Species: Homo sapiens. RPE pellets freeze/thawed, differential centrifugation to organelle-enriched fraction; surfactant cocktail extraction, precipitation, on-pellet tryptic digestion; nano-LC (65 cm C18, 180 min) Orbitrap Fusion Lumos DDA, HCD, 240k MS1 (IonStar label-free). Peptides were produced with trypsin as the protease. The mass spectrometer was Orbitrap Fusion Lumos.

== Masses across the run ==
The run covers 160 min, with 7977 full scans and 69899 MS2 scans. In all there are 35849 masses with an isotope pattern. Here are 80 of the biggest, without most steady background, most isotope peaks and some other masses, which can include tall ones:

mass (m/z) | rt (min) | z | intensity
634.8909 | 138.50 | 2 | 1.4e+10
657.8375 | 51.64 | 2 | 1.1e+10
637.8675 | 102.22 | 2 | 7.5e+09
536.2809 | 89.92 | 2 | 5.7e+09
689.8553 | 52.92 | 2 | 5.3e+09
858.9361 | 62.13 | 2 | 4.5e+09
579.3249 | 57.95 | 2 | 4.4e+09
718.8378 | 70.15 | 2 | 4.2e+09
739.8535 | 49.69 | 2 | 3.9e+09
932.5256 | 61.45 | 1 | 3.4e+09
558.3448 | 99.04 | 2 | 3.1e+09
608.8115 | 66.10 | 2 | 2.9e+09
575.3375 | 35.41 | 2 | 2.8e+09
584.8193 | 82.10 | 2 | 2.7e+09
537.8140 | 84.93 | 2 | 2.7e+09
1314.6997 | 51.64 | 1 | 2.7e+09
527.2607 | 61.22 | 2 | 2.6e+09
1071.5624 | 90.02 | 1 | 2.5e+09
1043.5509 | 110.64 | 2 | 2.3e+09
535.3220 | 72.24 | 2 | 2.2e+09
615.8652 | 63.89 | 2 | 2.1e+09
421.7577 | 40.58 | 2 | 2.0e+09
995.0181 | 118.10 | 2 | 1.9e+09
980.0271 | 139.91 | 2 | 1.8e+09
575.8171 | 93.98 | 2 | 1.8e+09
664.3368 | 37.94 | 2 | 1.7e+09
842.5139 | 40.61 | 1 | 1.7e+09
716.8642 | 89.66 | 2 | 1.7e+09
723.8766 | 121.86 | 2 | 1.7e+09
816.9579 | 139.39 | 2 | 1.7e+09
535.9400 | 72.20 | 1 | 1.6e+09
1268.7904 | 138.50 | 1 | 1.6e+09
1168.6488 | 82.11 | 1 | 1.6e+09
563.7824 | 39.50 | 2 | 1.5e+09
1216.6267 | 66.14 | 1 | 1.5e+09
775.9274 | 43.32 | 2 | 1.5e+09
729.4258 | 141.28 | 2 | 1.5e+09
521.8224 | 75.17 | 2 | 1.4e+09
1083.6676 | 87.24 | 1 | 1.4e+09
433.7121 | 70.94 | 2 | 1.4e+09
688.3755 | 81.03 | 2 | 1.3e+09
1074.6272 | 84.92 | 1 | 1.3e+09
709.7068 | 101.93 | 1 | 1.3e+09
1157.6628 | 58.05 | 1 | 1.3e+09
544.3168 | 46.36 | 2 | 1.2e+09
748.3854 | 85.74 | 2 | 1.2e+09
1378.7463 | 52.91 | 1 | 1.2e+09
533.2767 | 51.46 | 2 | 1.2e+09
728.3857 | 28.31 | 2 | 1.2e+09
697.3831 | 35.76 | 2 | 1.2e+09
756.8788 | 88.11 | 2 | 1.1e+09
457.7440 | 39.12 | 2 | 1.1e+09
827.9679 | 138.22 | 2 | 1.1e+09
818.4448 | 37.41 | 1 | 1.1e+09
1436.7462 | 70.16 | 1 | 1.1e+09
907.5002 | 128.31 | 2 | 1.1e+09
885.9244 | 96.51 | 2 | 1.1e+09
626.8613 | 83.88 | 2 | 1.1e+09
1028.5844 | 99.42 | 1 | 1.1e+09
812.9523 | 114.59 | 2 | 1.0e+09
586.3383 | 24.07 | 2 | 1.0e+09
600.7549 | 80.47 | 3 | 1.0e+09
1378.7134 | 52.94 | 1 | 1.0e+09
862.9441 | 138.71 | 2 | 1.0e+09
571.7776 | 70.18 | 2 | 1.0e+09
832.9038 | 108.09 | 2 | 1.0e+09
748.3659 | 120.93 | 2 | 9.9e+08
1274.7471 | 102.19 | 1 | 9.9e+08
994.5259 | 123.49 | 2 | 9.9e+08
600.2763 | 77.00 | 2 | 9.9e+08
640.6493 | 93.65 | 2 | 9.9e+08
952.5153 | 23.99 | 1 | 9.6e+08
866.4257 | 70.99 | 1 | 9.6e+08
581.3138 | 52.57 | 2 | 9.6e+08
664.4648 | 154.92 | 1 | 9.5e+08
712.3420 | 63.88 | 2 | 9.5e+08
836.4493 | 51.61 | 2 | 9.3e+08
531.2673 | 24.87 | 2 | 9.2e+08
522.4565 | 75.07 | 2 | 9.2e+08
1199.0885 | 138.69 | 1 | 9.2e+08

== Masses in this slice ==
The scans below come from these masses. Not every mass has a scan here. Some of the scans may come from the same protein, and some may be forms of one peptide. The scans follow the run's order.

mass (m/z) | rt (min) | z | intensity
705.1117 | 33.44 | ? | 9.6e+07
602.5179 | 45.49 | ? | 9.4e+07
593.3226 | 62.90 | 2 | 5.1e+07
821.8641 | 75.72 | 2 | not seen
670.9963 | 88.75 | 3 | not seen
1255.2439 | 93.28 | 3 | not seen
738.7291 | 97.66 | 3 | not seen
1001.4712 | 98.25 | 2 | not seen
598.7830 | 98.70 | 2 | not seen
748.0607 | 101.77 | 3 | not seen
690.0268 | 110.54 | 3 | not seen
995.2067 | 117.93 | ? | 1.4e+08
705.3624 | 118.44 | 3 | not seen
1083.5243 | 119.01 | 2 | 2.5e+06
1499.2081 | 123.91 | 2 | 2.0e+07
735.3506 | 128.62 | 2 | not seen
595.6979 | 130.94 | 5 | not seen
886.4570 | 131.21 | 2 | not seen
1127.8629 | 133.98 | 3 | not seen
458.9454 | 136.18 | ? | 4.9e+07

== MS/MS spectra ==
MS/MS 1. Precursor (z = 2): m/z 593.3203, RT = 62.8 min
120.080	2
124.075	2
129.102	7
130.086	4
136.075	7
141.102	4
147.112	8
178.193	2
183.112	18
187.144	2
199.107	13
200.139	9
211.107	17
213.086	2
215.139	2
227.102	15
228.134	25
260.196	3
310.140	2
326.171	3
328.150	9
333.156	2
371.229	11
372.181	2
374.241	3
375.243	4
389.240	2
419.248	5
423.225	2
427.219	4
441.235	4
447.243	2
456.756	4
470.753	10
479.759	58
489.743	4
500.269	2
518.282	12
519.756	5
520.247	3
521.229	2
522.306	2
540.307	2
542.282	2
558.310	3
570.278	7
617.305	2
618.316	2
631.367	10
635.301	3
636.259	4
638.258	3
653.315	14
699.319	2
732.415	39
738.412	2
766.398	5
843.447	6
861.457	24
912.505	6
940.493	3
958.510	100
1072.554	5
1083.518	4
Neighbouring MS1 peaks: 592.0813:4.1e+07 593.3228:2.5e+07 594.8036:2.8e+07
Identified fragments:
147.11,y1 +K
260.20,y2 +I
389.24,y3 +T[+27.9949]
518.28,y4 +E
631.37,y5 +L
732.42,y6 +T
861.46,y7 +E
958.51,y8 +P
479.76,y8++
1072.55,y9 +N
228.13,b2 +IN
129.10,y1-H2O
130.09,y1-NH3
371.23,y3-H2O
500.27,y4-H2O
843.45,y7-H2O
940.49,y8-H2O
470.75,y8-H2O++
211.11,b2-NH3
200.14,a2
187.14,internal-TL-CO
199.11,internal-PE-CO
215.14,internal-TL
227.10,internal-PE
310.14,internal-PET-H2O
328.15,internal-PET
441.24,internal-PETL
570.28,internal-PETLE
699.32,internal-PETLET[+27.9949]
Top candidate: INPETLET[+27.9949]IK (fairly high, 90%)

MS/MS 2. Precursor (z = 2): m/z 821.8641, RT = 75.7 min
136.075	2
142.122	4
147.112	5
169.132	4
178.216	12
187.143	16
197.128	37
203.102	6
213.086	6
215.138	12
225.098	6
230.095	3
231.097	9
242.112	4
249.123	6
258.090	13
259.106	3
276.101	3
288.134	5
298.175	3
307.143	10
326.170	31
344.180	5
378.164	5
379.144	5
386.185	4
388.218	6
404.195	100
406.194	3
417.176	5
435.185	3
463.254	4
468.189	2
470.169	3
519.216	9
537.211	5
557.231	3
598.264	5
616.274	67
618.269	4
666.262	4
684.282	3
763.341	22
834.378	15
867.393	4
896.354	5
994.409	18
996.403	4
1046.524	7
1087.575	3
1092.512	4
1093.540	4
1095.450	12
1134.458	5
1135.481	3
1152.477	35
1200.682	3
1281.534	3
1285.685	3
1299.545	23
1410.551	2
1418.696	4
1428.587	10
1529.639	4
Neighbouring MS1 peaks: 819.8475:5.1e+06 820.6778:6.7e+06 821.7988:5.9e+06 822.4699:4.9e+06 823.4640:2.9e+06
Identified fragments:
147.11,y1 +K
307.14,y2 +C[+57.0215]
404.20,y3 +P
519.22,y4 +D
616.27,y5 +P
763.34,y6 +F
834.38,y7 +A
994.41,y8 +C[+57.0215]
1095.45,y9 +T
1152.48,y10 +G
1299.55,y11 +F
1428.59,y12 +E
1529.64,y13 +T
215.14,b2 +IT
344.18,b3 +E
386.19,y3-H2O
598.26,y5-H2O
1134.46,y10-H2O
1281.53,y11-H2O
197.13,b2-H2O
326.17,b3-H2O
187.14,a2
203.10,internal-TE-CO
213.09,internal-PD
230.10,internal-PC[+57.0215]-CO
231.10,internal-TE
258.09,internal-PC[+57.0215]
378.16,internal-TEF
379.14,internal-C[+57.0215]AF
435.19,internal-TEFG
470.17,internal-PDPC[+57.0215]
Top candidate: ITEFGTC[+57.0215]AFPDPC[+57.0215]K (high, 99%)

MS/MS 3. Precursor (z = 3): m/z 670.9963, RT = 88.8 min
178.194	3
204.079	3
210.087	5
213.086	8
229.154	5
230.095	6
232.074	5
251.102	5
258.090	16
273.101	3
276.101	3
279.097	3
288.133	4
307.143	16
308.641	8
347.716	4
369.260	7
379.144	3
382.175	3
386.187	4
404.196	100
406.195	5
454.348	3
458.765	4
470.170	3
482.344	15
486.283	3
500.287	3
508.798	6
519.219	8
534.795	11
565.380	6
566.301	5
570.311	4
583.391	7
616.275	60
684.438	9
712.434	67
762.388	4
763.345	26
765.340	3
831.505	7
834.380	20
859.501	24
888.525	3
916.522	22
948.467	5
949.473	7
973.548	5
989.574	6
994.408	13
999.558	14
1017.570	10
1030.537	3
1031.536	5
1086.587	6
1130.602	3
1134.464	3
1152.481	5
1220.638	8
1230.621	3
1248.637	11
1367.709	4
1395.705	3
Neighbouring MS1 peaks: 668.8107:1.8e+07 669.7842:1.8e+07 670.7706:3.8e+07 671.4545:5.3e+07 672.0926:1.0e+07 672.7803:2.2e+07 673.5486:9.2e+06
Compared with scan 2, the neutral mass is about 368.25 Da heavier. Shared peaks include that scan's y2, y3, y4, y5, y6, y7, y8 and y10. Shifted by that mass: that scan's b2 to 583.39 (b5 here), b3 to 712.43 (b6 here).
Identified fragments:
307.14,y2 +C[+57.0215]K
404.20,y3 +P
519.22,y4 +D
616.28,y5 +P
308.64,y5++
763.35,y6 +F
382.18,y6++
834.38,y7 +A
994.41,y8 +C[+57.0215]
1152.48,y10 +GT
369.26,b3 +RIV
482.34,b4 +I
583.39,b5 +T
712.43,b6 +E
859.50,b7 +F
916.52,b8 +G
458.77,b8++
1017.57,b9 +T
1248.64,b11 +C[+57.0215]A
1395.71,b12 +F
386.19,y3-H2O
1134.46,y10-H2O
565.38,b5-H2O
347.72,b6-H2O++
999.56,b9-H2O
500.29,b9-H2O++
1230.62,b11-H2O
454.35,a4
684.44,a6
831.51,a7
888.53,a8
989.57,a9
1220.64,a11
1367.71,a12
204.08,internal-C[+57.0215]A-CO
213.09,internal-PD
230.10,internal-PC[+57.0215]-CO
232.07,internal-C[+57.0215]A
258.09,internal-PC[+57.0215]
379.14,internal-C[+57.0215]AF
470.17,internal-PDPC[+57.0215]
Top candidate: RIVITEFGTC[+57.0215]AFPDPC[+57.0215]K (high, 99%)

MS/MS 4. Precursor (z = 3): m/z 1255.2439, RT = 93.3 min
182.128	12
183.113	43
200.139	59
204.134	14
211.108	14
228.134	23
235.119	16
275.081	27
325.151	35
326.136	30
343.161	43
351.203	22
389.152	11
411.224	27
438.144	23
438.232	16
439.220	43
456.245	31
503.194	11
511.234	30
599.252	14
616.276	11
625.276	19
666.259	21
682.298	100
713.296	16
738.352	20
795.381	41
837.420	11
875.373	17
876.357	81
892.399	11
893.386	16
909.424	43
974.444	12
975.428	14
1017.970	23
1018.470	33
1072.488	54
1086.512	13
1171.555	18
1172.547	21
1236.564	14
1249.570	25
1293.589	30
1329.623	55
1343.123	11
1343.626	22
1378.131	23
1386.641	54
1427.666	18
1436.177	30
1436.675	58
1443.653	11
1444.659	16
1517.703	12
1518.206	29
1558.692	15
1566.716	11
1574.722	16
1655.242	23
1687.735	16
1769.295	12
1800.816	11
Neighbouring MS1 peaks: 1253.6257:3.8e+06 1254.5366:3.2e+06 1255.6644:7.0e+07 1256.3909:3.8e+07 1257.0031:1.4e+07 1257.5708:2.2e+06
Identified fragments:
204.13,y2 +GK
351.20,y3 +F
511.23,y4 +C[+57.0215]
625.28,y5 +N
682.30,y6 +G
795.38,y7 +I
909.42,y8 +N
1072.49,y9 +Y
1171.56,y10 +V
1329.62,y12 +GT
1444.66,y13 +D
1558.69,y14 +N
1687.74,y15 +E
1800.82,y16 +I
1017.97,y18++ +PH
1172.55,y21++ +TAH
1236.56,y23++ +GA
1293.59,y24++ +N
1343.12,y25++ +V
1386.64,y26++ +S
1436.18,y27++ +V
1517.70,y28++ +Y
1574.72,y29++ +N
228.13,b2 +QV
343.16,b3 +D
456.25,b4 +L
616.28,b5 +C[+57.0215]
893.39,b7 +NY
892.40,y8-NH3
1378.13,y26-NH3++
1427.67,y27-NH3++
211.11,b2-NH3
325.15,b3-H2O
326.14,b3-NH3
438.23,b4-H2O
439.22,b4-NH3
599.25,b5-NH3
713.30,b6-NH3
875.37,b7-H2O
876.36,b7-NH3
974.44,b8-H2O
975.43,b8-NH3
200.14,a2
1249.57,p-NH3+++
235.12,internal-HP
275.08,internal-C[+57.0215]N
389.15,internal-DLC[+57.0215]
438.14,internal-C[+57.0215]NY
503.19,internal-DLC[+57.0215]N
1018.47,y18++ 13C
1343.63,y25++ 13C
1436.68,y27++ 13C
1518.21,y28++ 13C
Top candidate: QVDLC[+57.0215]NYVSVNGATAHPHIENDGTVYNIGNC[+57.0215]FGK (high, 99%)

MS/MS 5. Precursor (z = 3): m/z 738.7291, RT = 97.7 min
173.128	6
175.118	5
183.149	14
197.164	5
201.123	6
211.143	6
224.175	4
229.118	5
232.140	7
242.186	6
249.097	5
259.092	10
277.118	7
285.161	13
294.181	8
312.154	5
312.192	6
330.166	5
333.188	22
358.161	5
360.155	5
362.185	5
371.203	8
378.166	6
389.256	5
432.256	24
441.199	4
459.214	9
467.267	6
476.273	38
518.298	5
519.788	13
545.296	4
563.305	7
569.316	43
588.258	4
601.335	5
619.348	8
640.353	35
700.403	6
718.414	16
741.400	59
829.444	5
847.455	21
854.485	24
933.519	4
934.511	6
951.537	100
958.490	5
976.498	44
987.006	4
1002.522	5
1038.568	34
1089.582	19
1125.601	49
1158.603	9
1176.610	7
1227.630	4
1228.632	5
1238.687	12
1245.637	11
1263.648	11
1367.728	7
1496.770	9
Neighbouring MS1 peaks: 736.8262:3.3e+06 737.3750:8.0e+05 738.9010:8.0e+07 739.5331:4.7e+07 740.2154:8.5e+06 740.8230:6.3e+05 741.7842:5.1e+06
Identified fragments:
175.12,y1 +R
232.14,y2 +G
333.19,y3 +T
432.26,y4 +V
569.32,y5 +H
285.16,y5++
640.35,y6 +A
741.40,y7 +T
371.20,y7++
854.49,y8 +L
951.54,y9 +P
476.27,y9++
1038.57,y10 +S
519.79,y10++
1125.60,y11 +S
563.31,y11++
1238.69,y12 +L
1367.73,y13 +E
1496.77,y14 +E
987.01,y18++
242.19,b2 +KL
389.26,b3 +F
518.30,b4 +E
619.35,b5 +T
718.41,b6 +V
847.46,b7 +E
976.50,b8 +E
1089.58,b9 +L
545.30,b9++
1176.61,b10 +S
1263.65,b11 +S
933.52,y9-H2O
934.51,y9-NH3
467.27,y9-H2O++
224.18,b2-H2O
601.34,b5-H2O
700.40,b6-H2O
829.44,b7-H2O
958.49,b8-H2O
1158.60,b10-H2O
1245.64,b11-H2O
173.13,internal-TV-CO
183.15,internal-PL-CO
201.12,internal-TV
211.14,internal-PL
229.12,internal-VE
259.09,internal-EE
277.12,internal-FE
294.18,internal-PLT-H2O
312.15,internal-ETV-H2O
312.19,internal-PLT
330.17,internal-ETV
358.16,internal-VEE
360.16,internal-FET-H2O
378.17,internal-FET
Top candidate: KLFETVEELSSPLTAHVTGR (high, 99%)

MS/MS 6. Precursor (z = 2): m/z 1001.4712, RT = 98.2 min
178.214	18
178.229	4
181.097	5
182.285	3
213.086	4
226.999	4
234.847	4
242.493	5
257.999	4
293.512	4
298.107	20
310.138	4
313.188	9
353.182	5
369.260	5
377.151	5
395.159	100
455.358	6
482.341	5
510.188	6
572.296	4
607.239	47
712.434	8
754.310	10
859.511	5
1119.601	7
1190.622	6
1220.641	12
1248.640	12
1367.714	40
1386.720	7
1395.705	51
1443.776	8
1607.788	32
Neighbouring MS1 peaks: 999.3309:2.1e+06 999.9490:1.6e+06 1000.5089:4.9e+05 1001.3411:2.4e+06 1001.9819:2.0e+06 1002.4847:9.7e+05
Relative to scan 3, this peptide measures about 9.04 Da lighter. The peaks in common include that scan's b3, b4, b6, b7, b11 and b12. Moved by the same mass: scan 3's y2 to 298.11, y3 to 395.16, y4 to 510.19, y5 to 607.24, y6 to 754.31.
Identified fragments:
298.11,y2 +C[+47.9847]K
395.16,y3 +P
510.19,y4 +D
607.24,y5 +P
754.31,y6 +F
369.26,b3 +RIV
482.34,b4 +I
712.43,b6 +TE
859.51,b7 +F
1248.64,b11
1395.71,b12 +F
1607.79,b14 +PD
377.15,y3-H2O
1220.64,a11
1367.71,a12
213.09,internal-PD
310.14,internal-PDP
Top candidate: RIVITEFGTC[+57.0215]AFPDPC[+47.9847]K (fairly high, 85%)

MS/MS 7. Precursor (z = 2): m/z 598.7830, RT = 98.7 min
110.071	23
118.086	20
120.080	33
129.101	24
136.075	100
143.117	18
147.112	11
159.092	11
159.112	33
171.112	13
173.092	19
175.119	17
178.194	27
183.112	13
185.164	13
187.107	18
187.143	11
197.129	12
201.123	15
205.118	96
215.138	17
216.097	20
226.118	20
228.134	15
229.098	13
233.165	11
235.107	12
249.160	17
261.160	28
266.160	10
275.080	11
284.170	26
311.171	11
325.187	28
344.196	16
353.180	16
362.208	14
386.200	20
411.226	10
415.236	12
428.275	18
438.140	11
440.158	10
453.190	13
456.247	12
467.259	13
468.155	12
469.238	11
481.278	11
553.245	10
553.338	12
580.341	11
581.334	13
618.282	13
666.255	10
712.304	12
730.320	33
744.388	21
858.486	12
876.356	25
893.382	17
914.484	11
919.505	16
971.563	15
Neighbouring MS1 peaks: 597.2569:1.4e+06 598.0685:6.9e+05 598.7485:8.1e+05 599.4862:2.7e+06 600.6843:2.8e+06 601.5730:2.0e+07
Compared with scan 4, this peptide measures about 2567.16 Da lighter. Shared peaks include scan 4's b2, b4 and b7.
Identified fragments:
118.09,y1 +V
205.12,y2 +S
467.26,y4 +YV
228.13,b2 +QV
456.25,b4 +DL
730.32,b6 +C[+57.0215]N
893.38,b7 +Y
187.11,y2-H2O
712.30,b6-H2O
876.36,b7-NH3
136.08,imm(Y)
Top candidate: QVDLC[+57.0215]NYVSV (high, 99%)

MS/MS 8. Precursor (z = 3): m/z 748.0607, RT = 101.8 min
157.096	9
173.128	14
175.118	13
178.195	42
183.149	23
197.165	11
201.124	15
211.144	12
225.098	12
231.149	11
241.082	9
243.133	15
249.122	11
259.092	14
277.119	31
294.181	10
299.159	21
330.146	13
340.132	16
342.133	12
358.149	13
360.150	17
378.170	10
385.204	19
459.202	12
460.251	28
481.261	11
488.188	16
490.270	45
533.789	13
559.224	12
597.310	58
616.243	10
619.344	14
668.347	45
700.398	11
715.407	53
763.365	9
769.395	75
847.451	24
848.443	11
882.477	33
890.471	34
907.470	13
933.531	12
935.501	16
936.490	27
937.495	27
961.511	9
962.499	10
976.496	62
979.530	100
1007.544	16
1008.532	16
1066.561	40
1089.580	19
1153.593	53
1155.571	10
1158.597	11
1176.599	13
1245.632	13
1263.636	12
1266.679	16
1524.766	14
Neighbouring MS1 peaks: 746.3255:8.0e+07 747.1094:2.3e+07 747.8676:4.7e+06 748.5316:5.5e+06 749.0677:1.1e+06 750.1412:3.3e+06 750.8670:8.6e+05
Against scan 5, the neutral mass is about 27.99 Da heavier. Shared peaks include that scan's b5, b7, b8, b9, b11 and y1. Shifted by that mass, divided by the ion's charge: scan 5's y4 to 460.25, y5 to 597.31, y5++ to 299.16, y6 to 668.35, y7 to 769.40.
Identified fragments:
175.12,y1 +R
460.25,y4 +VT[+27.9949]G
597.31,y5 +H
299.16,y5++
668.35,y6 +A
769.40,y7 +T
385.20,y7++
882.48,y8 +L
979.53,y9 +P
490.27,y9++
1066.56,y10 +S
533.79,y10++
1153.59,y11 +S
1266.68,y12 +L
1524.77,y14 +EE
619.34,b5
847.45,b7 +VE
976.50,b8 +E
1089.58,b9 +L
1263.64,b11 +SS
962.50,y9-NH3
481.26,y9-H2O++
700.40,b6-H2O
1158.60,b10-H2O
1245.63,b11-H2O
173.13,internal-TV-CO
183.15,internal-PL-CO
201.12,internal-TV
211.14,internal-PL
241.08,internal-EE-H2O
243.13,internal-EL
249.12,internal-FE-CO
259.09,internal-EE
277.12,internal-FE
Top candidate: KLFETVEELSSPLTAHVT[+27.9949]GR (fairly high, 85%)

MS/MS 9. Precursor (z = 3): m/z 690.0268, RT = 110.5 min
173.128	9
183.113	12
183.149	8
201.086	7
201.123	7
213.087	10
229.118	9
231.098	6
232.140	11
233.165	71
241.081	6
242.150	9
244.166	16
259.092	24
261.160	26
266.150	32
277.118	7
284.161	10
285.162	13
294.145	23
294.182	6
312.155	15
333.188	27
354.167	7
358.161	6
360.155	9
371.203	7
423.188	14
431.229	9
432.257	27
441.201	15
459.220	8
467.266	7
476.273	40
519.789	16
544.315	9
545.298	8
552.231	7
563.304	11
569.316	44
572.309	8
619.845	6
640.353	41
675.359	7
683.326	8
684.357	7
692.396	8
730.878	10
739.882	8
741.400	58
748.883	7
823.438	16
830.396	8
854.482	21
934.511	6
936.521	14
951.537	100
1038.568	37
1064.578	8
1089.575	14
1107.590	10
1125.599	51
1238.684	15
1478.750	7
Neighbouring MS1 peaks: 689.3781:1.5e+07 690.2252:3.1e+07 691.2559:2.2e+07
Relative to scan 5, this peptide measures about 146.11 Da lighter. Shared peaks include that scan's y8, y9, y9++, y10, y10++, y11, y11++ and y12. Shifted by that mass: scan 5's b8 to 830.40 (b7 here).
Identified fragments:
232.14,y2 +GR
333.19,y3 +T
432.26,y4 +V
569.32,y5 +H
285.16,y5++
640.35,y6 +A
741.40,y7 +T
371.20,y7++
854.48,y8 +L
951.54,y9 +P
476.27,y9++
1038.57,y10 +S
519.79,y10++
1125.60,y11 +S
563.30,y11++
1238.68,y12 +L
619.85,y12++
675.36,y13++ +E[-18.0106]
1478.75,y14 +E
739.88,y14++
261.16,b2 +LF
830.40,b7
934.51,y9-NH3
467.27,y9-H2O++
1107.59,y11-H2O
730.88,y14-H2O++
572.31,b5-H2O
233.17,a2
684.36,p-NH3+++
173.13,internal-TV-CO
183.11,internal-TV-H2O
201.12,internal-TV
213.09,internal-EE[-18.0106]-CO
229.12,internal-VE
231.10,internal-ET
241.08,internal-EE[-18.0106]
277.12,internal-FE
294.15,internal-E[-18.0106]LS-H2O
312.16,internal-E[-18.0106]LS
354.17,internal-EE[-18.0106]L
441.20,internal-TVEE[-18.0106]
Top candidate: LFETVEE[-18.0106]LSSPLTAHVTGR (low, 50%); else LFETVE[-18.0106]ELSSPLTAHVTGR (very low, 20%); else LFET[-18.0106]VEELSSPLTAHVTGR (very low, 10%); else LFE[-18.0106]TVEELSSPLTAHVTGR (very low, 5%)
Positional isomers that this scan does not fully resolve.

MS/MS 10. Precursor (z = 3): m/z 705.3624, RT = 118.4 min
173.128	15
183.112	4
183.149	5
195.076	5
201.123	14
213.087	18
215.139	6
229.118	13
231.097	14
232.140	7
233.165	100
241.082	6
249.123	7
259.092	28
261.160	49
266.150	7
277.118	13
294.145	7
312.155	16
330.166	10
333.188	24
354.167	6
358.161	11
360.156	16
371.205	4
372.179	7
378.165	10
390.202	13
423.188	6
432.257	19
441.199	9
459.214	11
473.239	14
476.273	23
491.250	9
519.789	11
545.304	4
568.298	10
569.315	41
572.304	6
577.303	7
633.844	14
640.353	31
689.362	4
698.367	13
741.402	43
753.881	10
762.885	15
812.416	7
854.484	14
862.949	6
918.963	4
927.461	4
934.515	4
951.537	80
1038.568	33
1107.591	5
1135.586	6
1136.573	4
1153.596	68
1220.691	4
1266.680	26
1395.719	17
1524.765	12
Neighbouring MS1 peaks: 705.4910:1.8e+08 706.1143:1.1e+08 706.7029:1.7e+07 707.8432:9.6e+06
Compared with scan 8, this peptide measures about 128.09 Da lighter. Shared peaks include scan 8's y11, y12 and y14. Shifted by that mass: scan 8's b5 to 491.25 (b4 here).
Identified fragments:
232.14,y2 +GR
333.19,y3 +T
432.26,y4 +V
569.32,y5 +H
640.35,y6 +A
741.40,y7 +T
371.21,y7++
854.48,y8 +L
951.54,y9 +P
476.27,y9++
1038.57,y10 +S
519.79,y10++
1153.60,y11 +S[+27.9949]
577.30,y11++
1266.68,y12 +L
633.84,y12++
1395.72,y13 +E
698.37,y13++
1524.77,y14 +E
762.89,y14++
812.42,y15++ +V
862.95,y16++ +T
927.46,y17++ +E
261.16,b2 +LF
390.20,b3 +E
491.25,b4 +T
934.52,y9-NH3
1135.59,y11-H2O
1136.57,y11-NH3
568.30,y11-H2O++
689.36,y13-H2O++
753.88,y14-H2O++
473.24,b4-H2O
572.30,b5-H2O
233.17,a2
173.13,internal-TV-CO
183.11,internal-TV-H2O
201.12,internal-TV
213.09,internal-ET-H2O
215.14,internal-LT
229.12,internal-VE
231.10,internal-ET
241.08,internal-EE-H2O
249.12,internal-FE-CO
259.09,internal-EE
277.12,internal-FE
312.16,internal-ETV-H2O
330.17,internal-ETV
354.17,internal-EEL-H2O
358.16,internal-VEE
360.16,internal-FET-H2O
372.18,internal-EEL
378.17,internal-FET
Top candidate: LFETVEELS[+27.9949]SPLTAHVTGR (fairly high, 90%)

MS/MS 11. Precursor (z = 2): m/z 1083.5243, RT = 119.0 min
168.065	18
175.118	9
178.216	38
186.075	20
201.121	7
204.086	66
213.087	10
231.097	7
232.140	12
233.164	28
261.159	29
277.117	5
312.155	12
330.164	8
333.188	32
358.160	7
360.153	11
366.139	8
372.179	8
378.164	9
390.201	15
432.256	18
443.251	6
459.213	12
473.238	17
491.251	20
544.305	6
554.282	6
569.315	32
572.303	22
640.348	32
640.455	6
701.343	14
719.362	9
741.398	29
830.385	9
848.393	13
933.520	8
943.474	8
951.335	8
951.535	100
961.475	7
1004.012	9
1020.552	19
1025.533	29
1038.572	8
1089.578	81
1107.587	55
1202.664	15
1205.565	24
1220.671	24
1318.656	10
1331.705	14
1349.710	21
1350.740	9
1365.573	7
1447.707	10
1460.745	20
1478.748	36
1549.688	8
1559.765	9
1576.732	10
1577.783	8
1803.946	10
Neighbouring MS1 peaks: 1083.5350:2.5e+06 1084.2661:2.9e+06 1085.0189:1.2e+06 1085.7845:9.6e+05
Compared with scan 5, this peptide measures about 48.13 Da lighter. The peaks in common include scan 5's y1, y2, y3, y4, y5, y6, y7 and y9.
Identified fragments:
175.12,y1 +R
232.14,y2 +G
333.19,y3 +T
432.26,y4 +V
569.32,y5 +H
640.35,y6 +A
741.40,y7 +T
951.54,y9 +PL
1205.57,y11 +SS[+79.9663]
1318.66,y12 +L
1447.71,y13 +E
1576.73,y14 +E
261.16,b2 +LF
390.20,b3 +E
491.25,b4 +T
719.36,b6 +VE
848.39,b7 +E
961.48,b8 +L
933.52,y9-H2O
1020.55,y10-H3PO4
1107.59,y11-H3PO4
1220.67,y12-H3PO4
1349.71,y13-H3PO4
1478.75,y14-H3PO4
473.24,b4-H2O
572.30,b5-H2O
701.34,b6-H2O
830.39,b7-H2O
943.47,b8-H2O
233.16,a2
201.12,internal-TV
213.09,internal-ET-H2O
231.10,internal-ET
277.12,internal-FE
312.16,internal-ETV-H2O
330.16,internal-ETV
358.16,internal-VEE
360.15,internal-FET-H2O
378.16,internal-FET
Top candidate: LFETVEELSS[+79.9663]PLTAHVTGR (fairly high, 95%)

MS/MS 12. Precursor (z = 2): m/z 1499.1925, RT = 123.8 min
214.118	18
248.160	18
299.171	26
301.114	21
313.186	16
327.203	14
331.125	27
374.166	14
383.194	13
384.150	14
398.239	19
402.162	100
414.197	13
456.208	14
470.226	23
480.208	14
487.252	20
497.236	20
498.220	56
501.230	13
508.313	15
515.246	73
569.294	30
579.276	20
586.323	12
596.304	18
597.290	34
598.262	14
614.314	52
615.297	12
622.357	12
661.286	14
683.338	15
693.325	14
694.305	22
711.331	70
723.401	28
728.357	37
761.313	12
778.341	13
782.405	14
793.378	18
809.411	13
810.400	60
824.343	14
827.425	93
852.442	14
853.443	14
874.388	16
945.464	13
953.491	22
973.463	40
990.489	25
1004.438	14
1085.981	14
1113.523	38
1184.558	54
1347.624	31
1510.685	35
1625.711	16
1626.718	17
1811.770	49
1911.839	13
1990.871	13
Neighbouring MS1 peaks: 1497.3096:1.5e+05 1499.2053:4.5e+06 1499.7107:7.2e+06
Identified fragments:
248.16,y2 +TK
508.31,y4 +FI
622.36,y5 +N
723.40,y6 +T
852.44,y7 +E
953.49,y8 +T
1113.52,y9 +C[+57.0215]
1184.56,y10 +A
1347.62,y11 +Y
1510.69,y12 +Y
1625.71,y13 +D
1811.77,y15 +GE
1085.98,y18++ +YPV
331.13,b3 +TDN
402.16,b4 +A
515.25,b5 +L
614.31,b6 +V
728.36,b7 +N
827.43,b8 +V
990.49,b9 +Y
1990.87,y17-NH3
384.15,b4-H2O
497.24,b5-H2O
498.22,b5-NH3
596.30,b6-H2O
597.29,b6-NH3
711.33,b7-NH3
809.41,b8-H2O
810.40,b8-NH3
973.46,b9-NH3
374.17,a4
487.25,a5
586.32,a6
214.12,internal-VN
299.17,internal-NAL
301.11,internal-DNA
313.19,internal-VNV
327.20,internal-LVN
383.19,internal-PVGE
398.24,internal-NALV
414.20,internal-DNAL
661.29,internal-PVGEDY
853.44,y7 13C
1626.72,y13 13C
Top candidate: TDNALVNVYPVGEDYYAC[+57.0215]TETNFITK (high, 99%)

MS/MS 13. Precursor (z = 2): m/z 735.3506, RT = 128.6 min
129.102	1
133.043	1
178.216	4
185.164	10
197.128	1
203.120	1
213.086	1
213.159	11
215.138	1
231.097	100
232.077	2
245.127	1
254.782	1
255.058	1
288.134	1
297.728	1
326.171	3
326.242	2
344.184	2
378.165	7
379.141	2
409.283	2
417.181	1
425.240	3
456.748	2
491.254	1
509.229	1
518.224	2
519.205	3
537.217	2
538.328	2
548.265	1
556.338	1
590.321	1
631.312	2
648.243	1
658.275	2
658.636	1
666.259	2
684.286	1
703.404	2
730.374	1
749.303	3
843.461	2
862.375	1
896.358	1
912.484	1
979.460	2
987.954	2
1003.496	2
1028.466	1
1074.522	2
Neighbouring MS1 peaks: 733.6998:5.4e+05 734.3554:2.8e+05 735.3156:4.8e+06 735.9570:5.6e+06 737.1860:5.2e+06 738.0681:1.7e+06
Identified fragments:
231.10,y2 +PD
378.17,y3 +F
213.16,b2 +IV
326.24,b3 +I
556.34,b5 +TE
703.40,b6 +F
213.09,y2-H2O
749.30,y7-H2O
896.36,y8-H2O
409.28,b4-H2O
538.33,b5-H2O
843.46,b8-H2O
1003.50,b9-H2O
1074.52,b10-H2O
185.16,a2
197.13,internal-IT-H2O
215.14,internal-IT
232.08,internal-C[+57.0215]A
245.13,internal-FP
379.14,internal-C[+57.0215]AF
133.04,imm(C(cam))
Top candidate: IVITEFGTC[+57.0215]AFPD (high, 99%)

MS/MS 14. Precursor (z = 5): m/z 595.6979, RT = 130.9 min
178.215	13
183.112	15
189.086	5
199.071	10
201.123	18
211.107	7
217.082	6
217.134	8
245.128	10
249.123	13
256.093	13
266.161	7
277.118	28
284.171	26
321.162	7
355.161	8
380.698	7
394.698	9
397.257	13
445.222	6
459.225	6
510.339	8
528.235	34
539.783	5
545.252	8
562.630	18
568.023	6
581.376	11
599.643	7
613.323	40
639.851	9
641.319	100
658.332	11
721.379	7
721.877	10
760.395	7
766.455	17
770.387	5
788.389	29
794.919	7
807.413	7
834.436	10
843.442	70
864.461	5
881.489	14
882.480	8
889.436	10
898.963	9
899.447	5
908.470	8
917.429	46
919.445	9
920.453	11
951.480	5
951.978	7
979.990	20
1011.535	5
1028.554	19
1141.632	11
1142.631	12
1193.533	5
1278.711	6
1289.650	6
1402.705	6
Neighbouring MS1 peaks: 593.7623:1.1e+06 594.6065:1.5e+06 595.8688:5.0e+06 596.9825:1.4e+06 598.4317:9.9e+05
Identified fragments:
284.17,y2 +HK
397.26,y3 +L
510.34,y4 +L
581.38,y5 +A
766.46,y7 +GQ
881.49,y8 +D
1028.55,y9 +F
1141.63,y10 +L
639.85,y11++ +H
721.38,y12++ +Y
794.92,y13++ +F
843.44,y14++ +P
562.63,y14+++
951.48,y16++ +SE
979.99,y17++ +G
528.24,b5
641.32,b6 +L
321.16,b6++
788.39,b7 +F
394.70,b7++
917.43,b8 +E
266.16,y2-H2O
864.46,y8-NH3
1011.54,y9-NH3
834.44,y14-H2O++
898.96,y15-H2O++
899.45,y15-NH3++
613.32,a6
760.40,a7
889.44,a8
189.09,internal-SE-CO
199.07,internal-SE-H2O
217.08,internal-SE
217.13,internal-PF-CO
245.13,internal-PF
249.12,internal-FE-CO
277.12,internal-FE
545.25,internal-PFYH
658.33,internal-PFYHL
721.88,y12++ 13C
951.98,y16++ 13C
1142.63,y10 13C
Top candidate: RC[+57.0215]GPGLFEVGSEPFYHLFDGQALLHK (high, 99%)

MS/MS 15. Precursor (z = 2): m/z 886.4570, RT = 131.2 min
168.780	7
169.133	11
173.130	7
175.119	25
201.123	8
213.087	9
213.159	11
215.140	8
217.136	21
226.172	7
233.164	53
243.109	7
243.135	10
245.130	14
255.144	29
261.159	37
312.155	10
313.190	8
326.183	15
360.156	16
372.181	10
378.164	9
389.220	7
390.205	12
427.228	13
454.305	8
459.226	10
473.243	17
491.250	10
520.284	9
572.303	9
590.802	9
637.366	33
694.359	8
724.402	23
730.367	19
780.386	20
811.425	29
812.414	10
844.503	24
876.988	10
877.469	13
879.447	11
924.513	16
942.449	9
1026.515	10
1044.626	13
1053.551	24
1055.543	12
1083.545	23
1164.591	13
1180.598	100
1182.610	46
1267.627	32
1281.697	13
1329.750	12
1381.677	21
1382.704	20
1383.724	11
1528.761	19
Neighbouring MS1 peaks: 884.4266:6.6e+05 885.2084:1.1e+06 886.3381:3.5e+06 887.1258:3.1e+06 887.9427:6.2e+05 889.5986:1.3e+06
Against scan 10, this peptide measures about 342.17 Da lighter. The peaks in common include scan 10's b2, b3 and b4. Shifted by that mass: scan 10's y11 to 811.43 (y8 here), y12 to 924.51 (y9 here), y13 to 1053.55 (y10 here), y14 to 1182.61 (y11 here).
Identified fragments:
255.14,y2 +HV
326.18,y3 +A
427.23,y4 +T
637.37,y6 +PL
724.40,y7 +S
811.43,y8 +S
924.51,y9 +L
1053.55,y10 +E
1182.61,y11 +E
1382.70,y13 +TV
261.16,b2 +LF
390.21,b3 +E
491.25,b4 +T
1164.59,y11-H2O
473.24,b4-H2O
572.30,b5-H2O
233.16,a2
877.47,p-H2O++
360.16,internal-FET-H2O
378.16,internal-FET
520.28,internal-PLTAH
Top candidate: LFETVEELSSPLTAHV (high, 99%)

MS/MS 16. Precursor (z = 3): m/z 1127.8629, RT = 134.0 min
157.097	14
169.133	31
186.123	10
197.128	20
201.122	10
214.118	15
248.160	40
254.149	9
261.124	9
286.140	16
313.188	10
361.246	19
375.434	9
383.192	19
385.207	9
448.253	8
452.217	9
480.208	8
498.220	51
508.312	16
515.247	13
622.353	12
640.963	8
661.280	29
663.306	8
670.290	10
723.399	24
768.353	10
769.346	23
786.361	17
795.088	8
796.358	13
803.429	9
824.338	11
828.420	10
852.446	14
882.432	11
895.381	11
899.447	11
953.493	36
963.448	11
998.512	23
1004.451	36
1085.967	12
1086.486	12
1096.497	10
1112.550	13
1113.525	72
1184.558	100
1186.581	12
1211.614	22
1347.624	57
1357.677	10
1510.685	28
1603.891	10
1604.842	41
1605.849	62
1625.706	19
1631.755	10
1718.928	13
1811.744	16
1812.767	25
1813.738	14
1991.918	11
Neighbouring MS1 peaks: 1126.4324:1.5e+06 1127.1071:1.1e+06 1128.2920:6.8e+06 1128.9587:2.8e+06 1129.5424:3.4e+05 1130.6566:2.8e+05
Relative to scan 12, this peptide measures about 384.20 Da heavier. Recurring here: scan 12's y6, y7, y8, y9, y10, y11, y12 and y13. Moved by the same mass: that scan's b4 to 786.36 (b8 here), b5 to 899.45 (b9 here), b6 to 998.51 (b10 here), b7 to 1112.55 (b11 here), b8 to 1211.61 (b12 here).
Identified fragments:
248.16,y2 +TK
361.25,y3 +I
508.31,y4 +F
622.35,y5 +N
723.40,y6 +T
852.45,y7 +E
953.49,y8 +T
1113.53,y9 +C[+57.0215]
1184.56,y10 +A
1347.62,y11 +Y
1510.69,y12 +Y
1625.71,y13 +D
1004.45,y17++
157.10,b2 +GV
286.14,b3 +E
385.21,b4 +V
786.36,b8
899.45,b9 +L
998.51,b10 +V
1112.55,b11 +N
1211.61,b12 +V
1096.50,y9-NH3
768.35,b8-H2O
1357.68,b13-NH3
169.13,internal-PV-CO
186.12,internal-VN-CO
197.13,internal-PV
201.12,internal-VT
214.12,internal-VN
254.15,internal-PVG
261.12,internal-YP
313.19,internal-VNV
383.19,internal-PVGE
498.22,internal-PVGED
661.28,internal-PVGEDY
Top candidate: GVEVTDNALVNVYPVGEDYYAC[+57.0215]TETNFITK (high, 99%)

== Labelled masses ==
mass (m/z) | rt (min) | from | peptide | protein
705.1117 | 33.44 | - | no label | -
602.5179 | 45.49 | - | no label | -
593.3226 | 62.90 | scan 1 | INPETLET[+27.9949]IK | RPE65
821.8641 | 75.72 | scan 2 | ITEFGTC[+57.0215]AFPDPC[+57.0215]K | RPE65
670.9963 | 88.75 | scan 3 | RIVITEFGTC[+57.0215]AFPDPC[+57.0215]K | RPE65
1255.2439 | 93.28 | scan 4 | QVDLC[+57.0215]NYVSVNGATAHPHIENDGTVYNIGNC[+57.0215]FGK | RPE65
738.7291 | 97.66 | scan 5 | KLFETVEELSSPLTAHVTGR | RPE65
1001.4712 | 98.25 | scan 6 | RIVITEFGTC[+57.0215]AFPDPC[+47.9847]K | RPE65
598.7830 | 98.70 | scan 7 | QVDLC[+57.0215]NYVSV | RPE65
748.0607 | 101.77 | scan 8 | KLFETVEELSSPLTAHVT[+27.9949]GR | RPE65
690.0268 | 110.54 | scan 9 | LFETVEE[-18.0106]LSSPLTAHVTGR (site uncertain) | RPE65
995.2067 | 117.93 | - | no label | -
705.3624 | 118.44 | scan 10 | LFETVEELS[+27.9949]SPLTAHVTGR | RPE65
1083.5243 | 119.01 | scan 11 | LFETVEELSS[+79.9663]PLTAHVTGR | RPE65
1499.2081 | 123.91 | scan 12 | TDNALVNVYPVGEDYYAC[+57.0215]TETNFITK | RPE65
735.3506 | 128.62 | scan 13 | IVITEFGTC[+57.0215]AFPD | RPE65
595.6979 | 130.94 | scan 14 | RC[+57.0215]GPGLFEVGSEPFYHLFDGQALLHK | RPE65
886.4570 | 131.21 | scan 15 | LFETVEELSSPLTAHV | RPE65
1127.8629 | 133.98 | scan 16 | GVEVTDNALVNVYPVGEDYYAC[+57.0215]TETNFITK | RPE65
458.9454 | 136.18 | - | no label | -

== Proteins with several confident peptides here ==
- Scans 1, 2, 3, 4, 5, 6, 7, 8, 9, 10, 11, 12, 13, 14, 15 and 16: 12 peptides of Retinoid isomerohydrolase (RPE65, Q16518). These scans cover residues 14-33, 44-69, 97-113 and 125-198 of its 533 residues.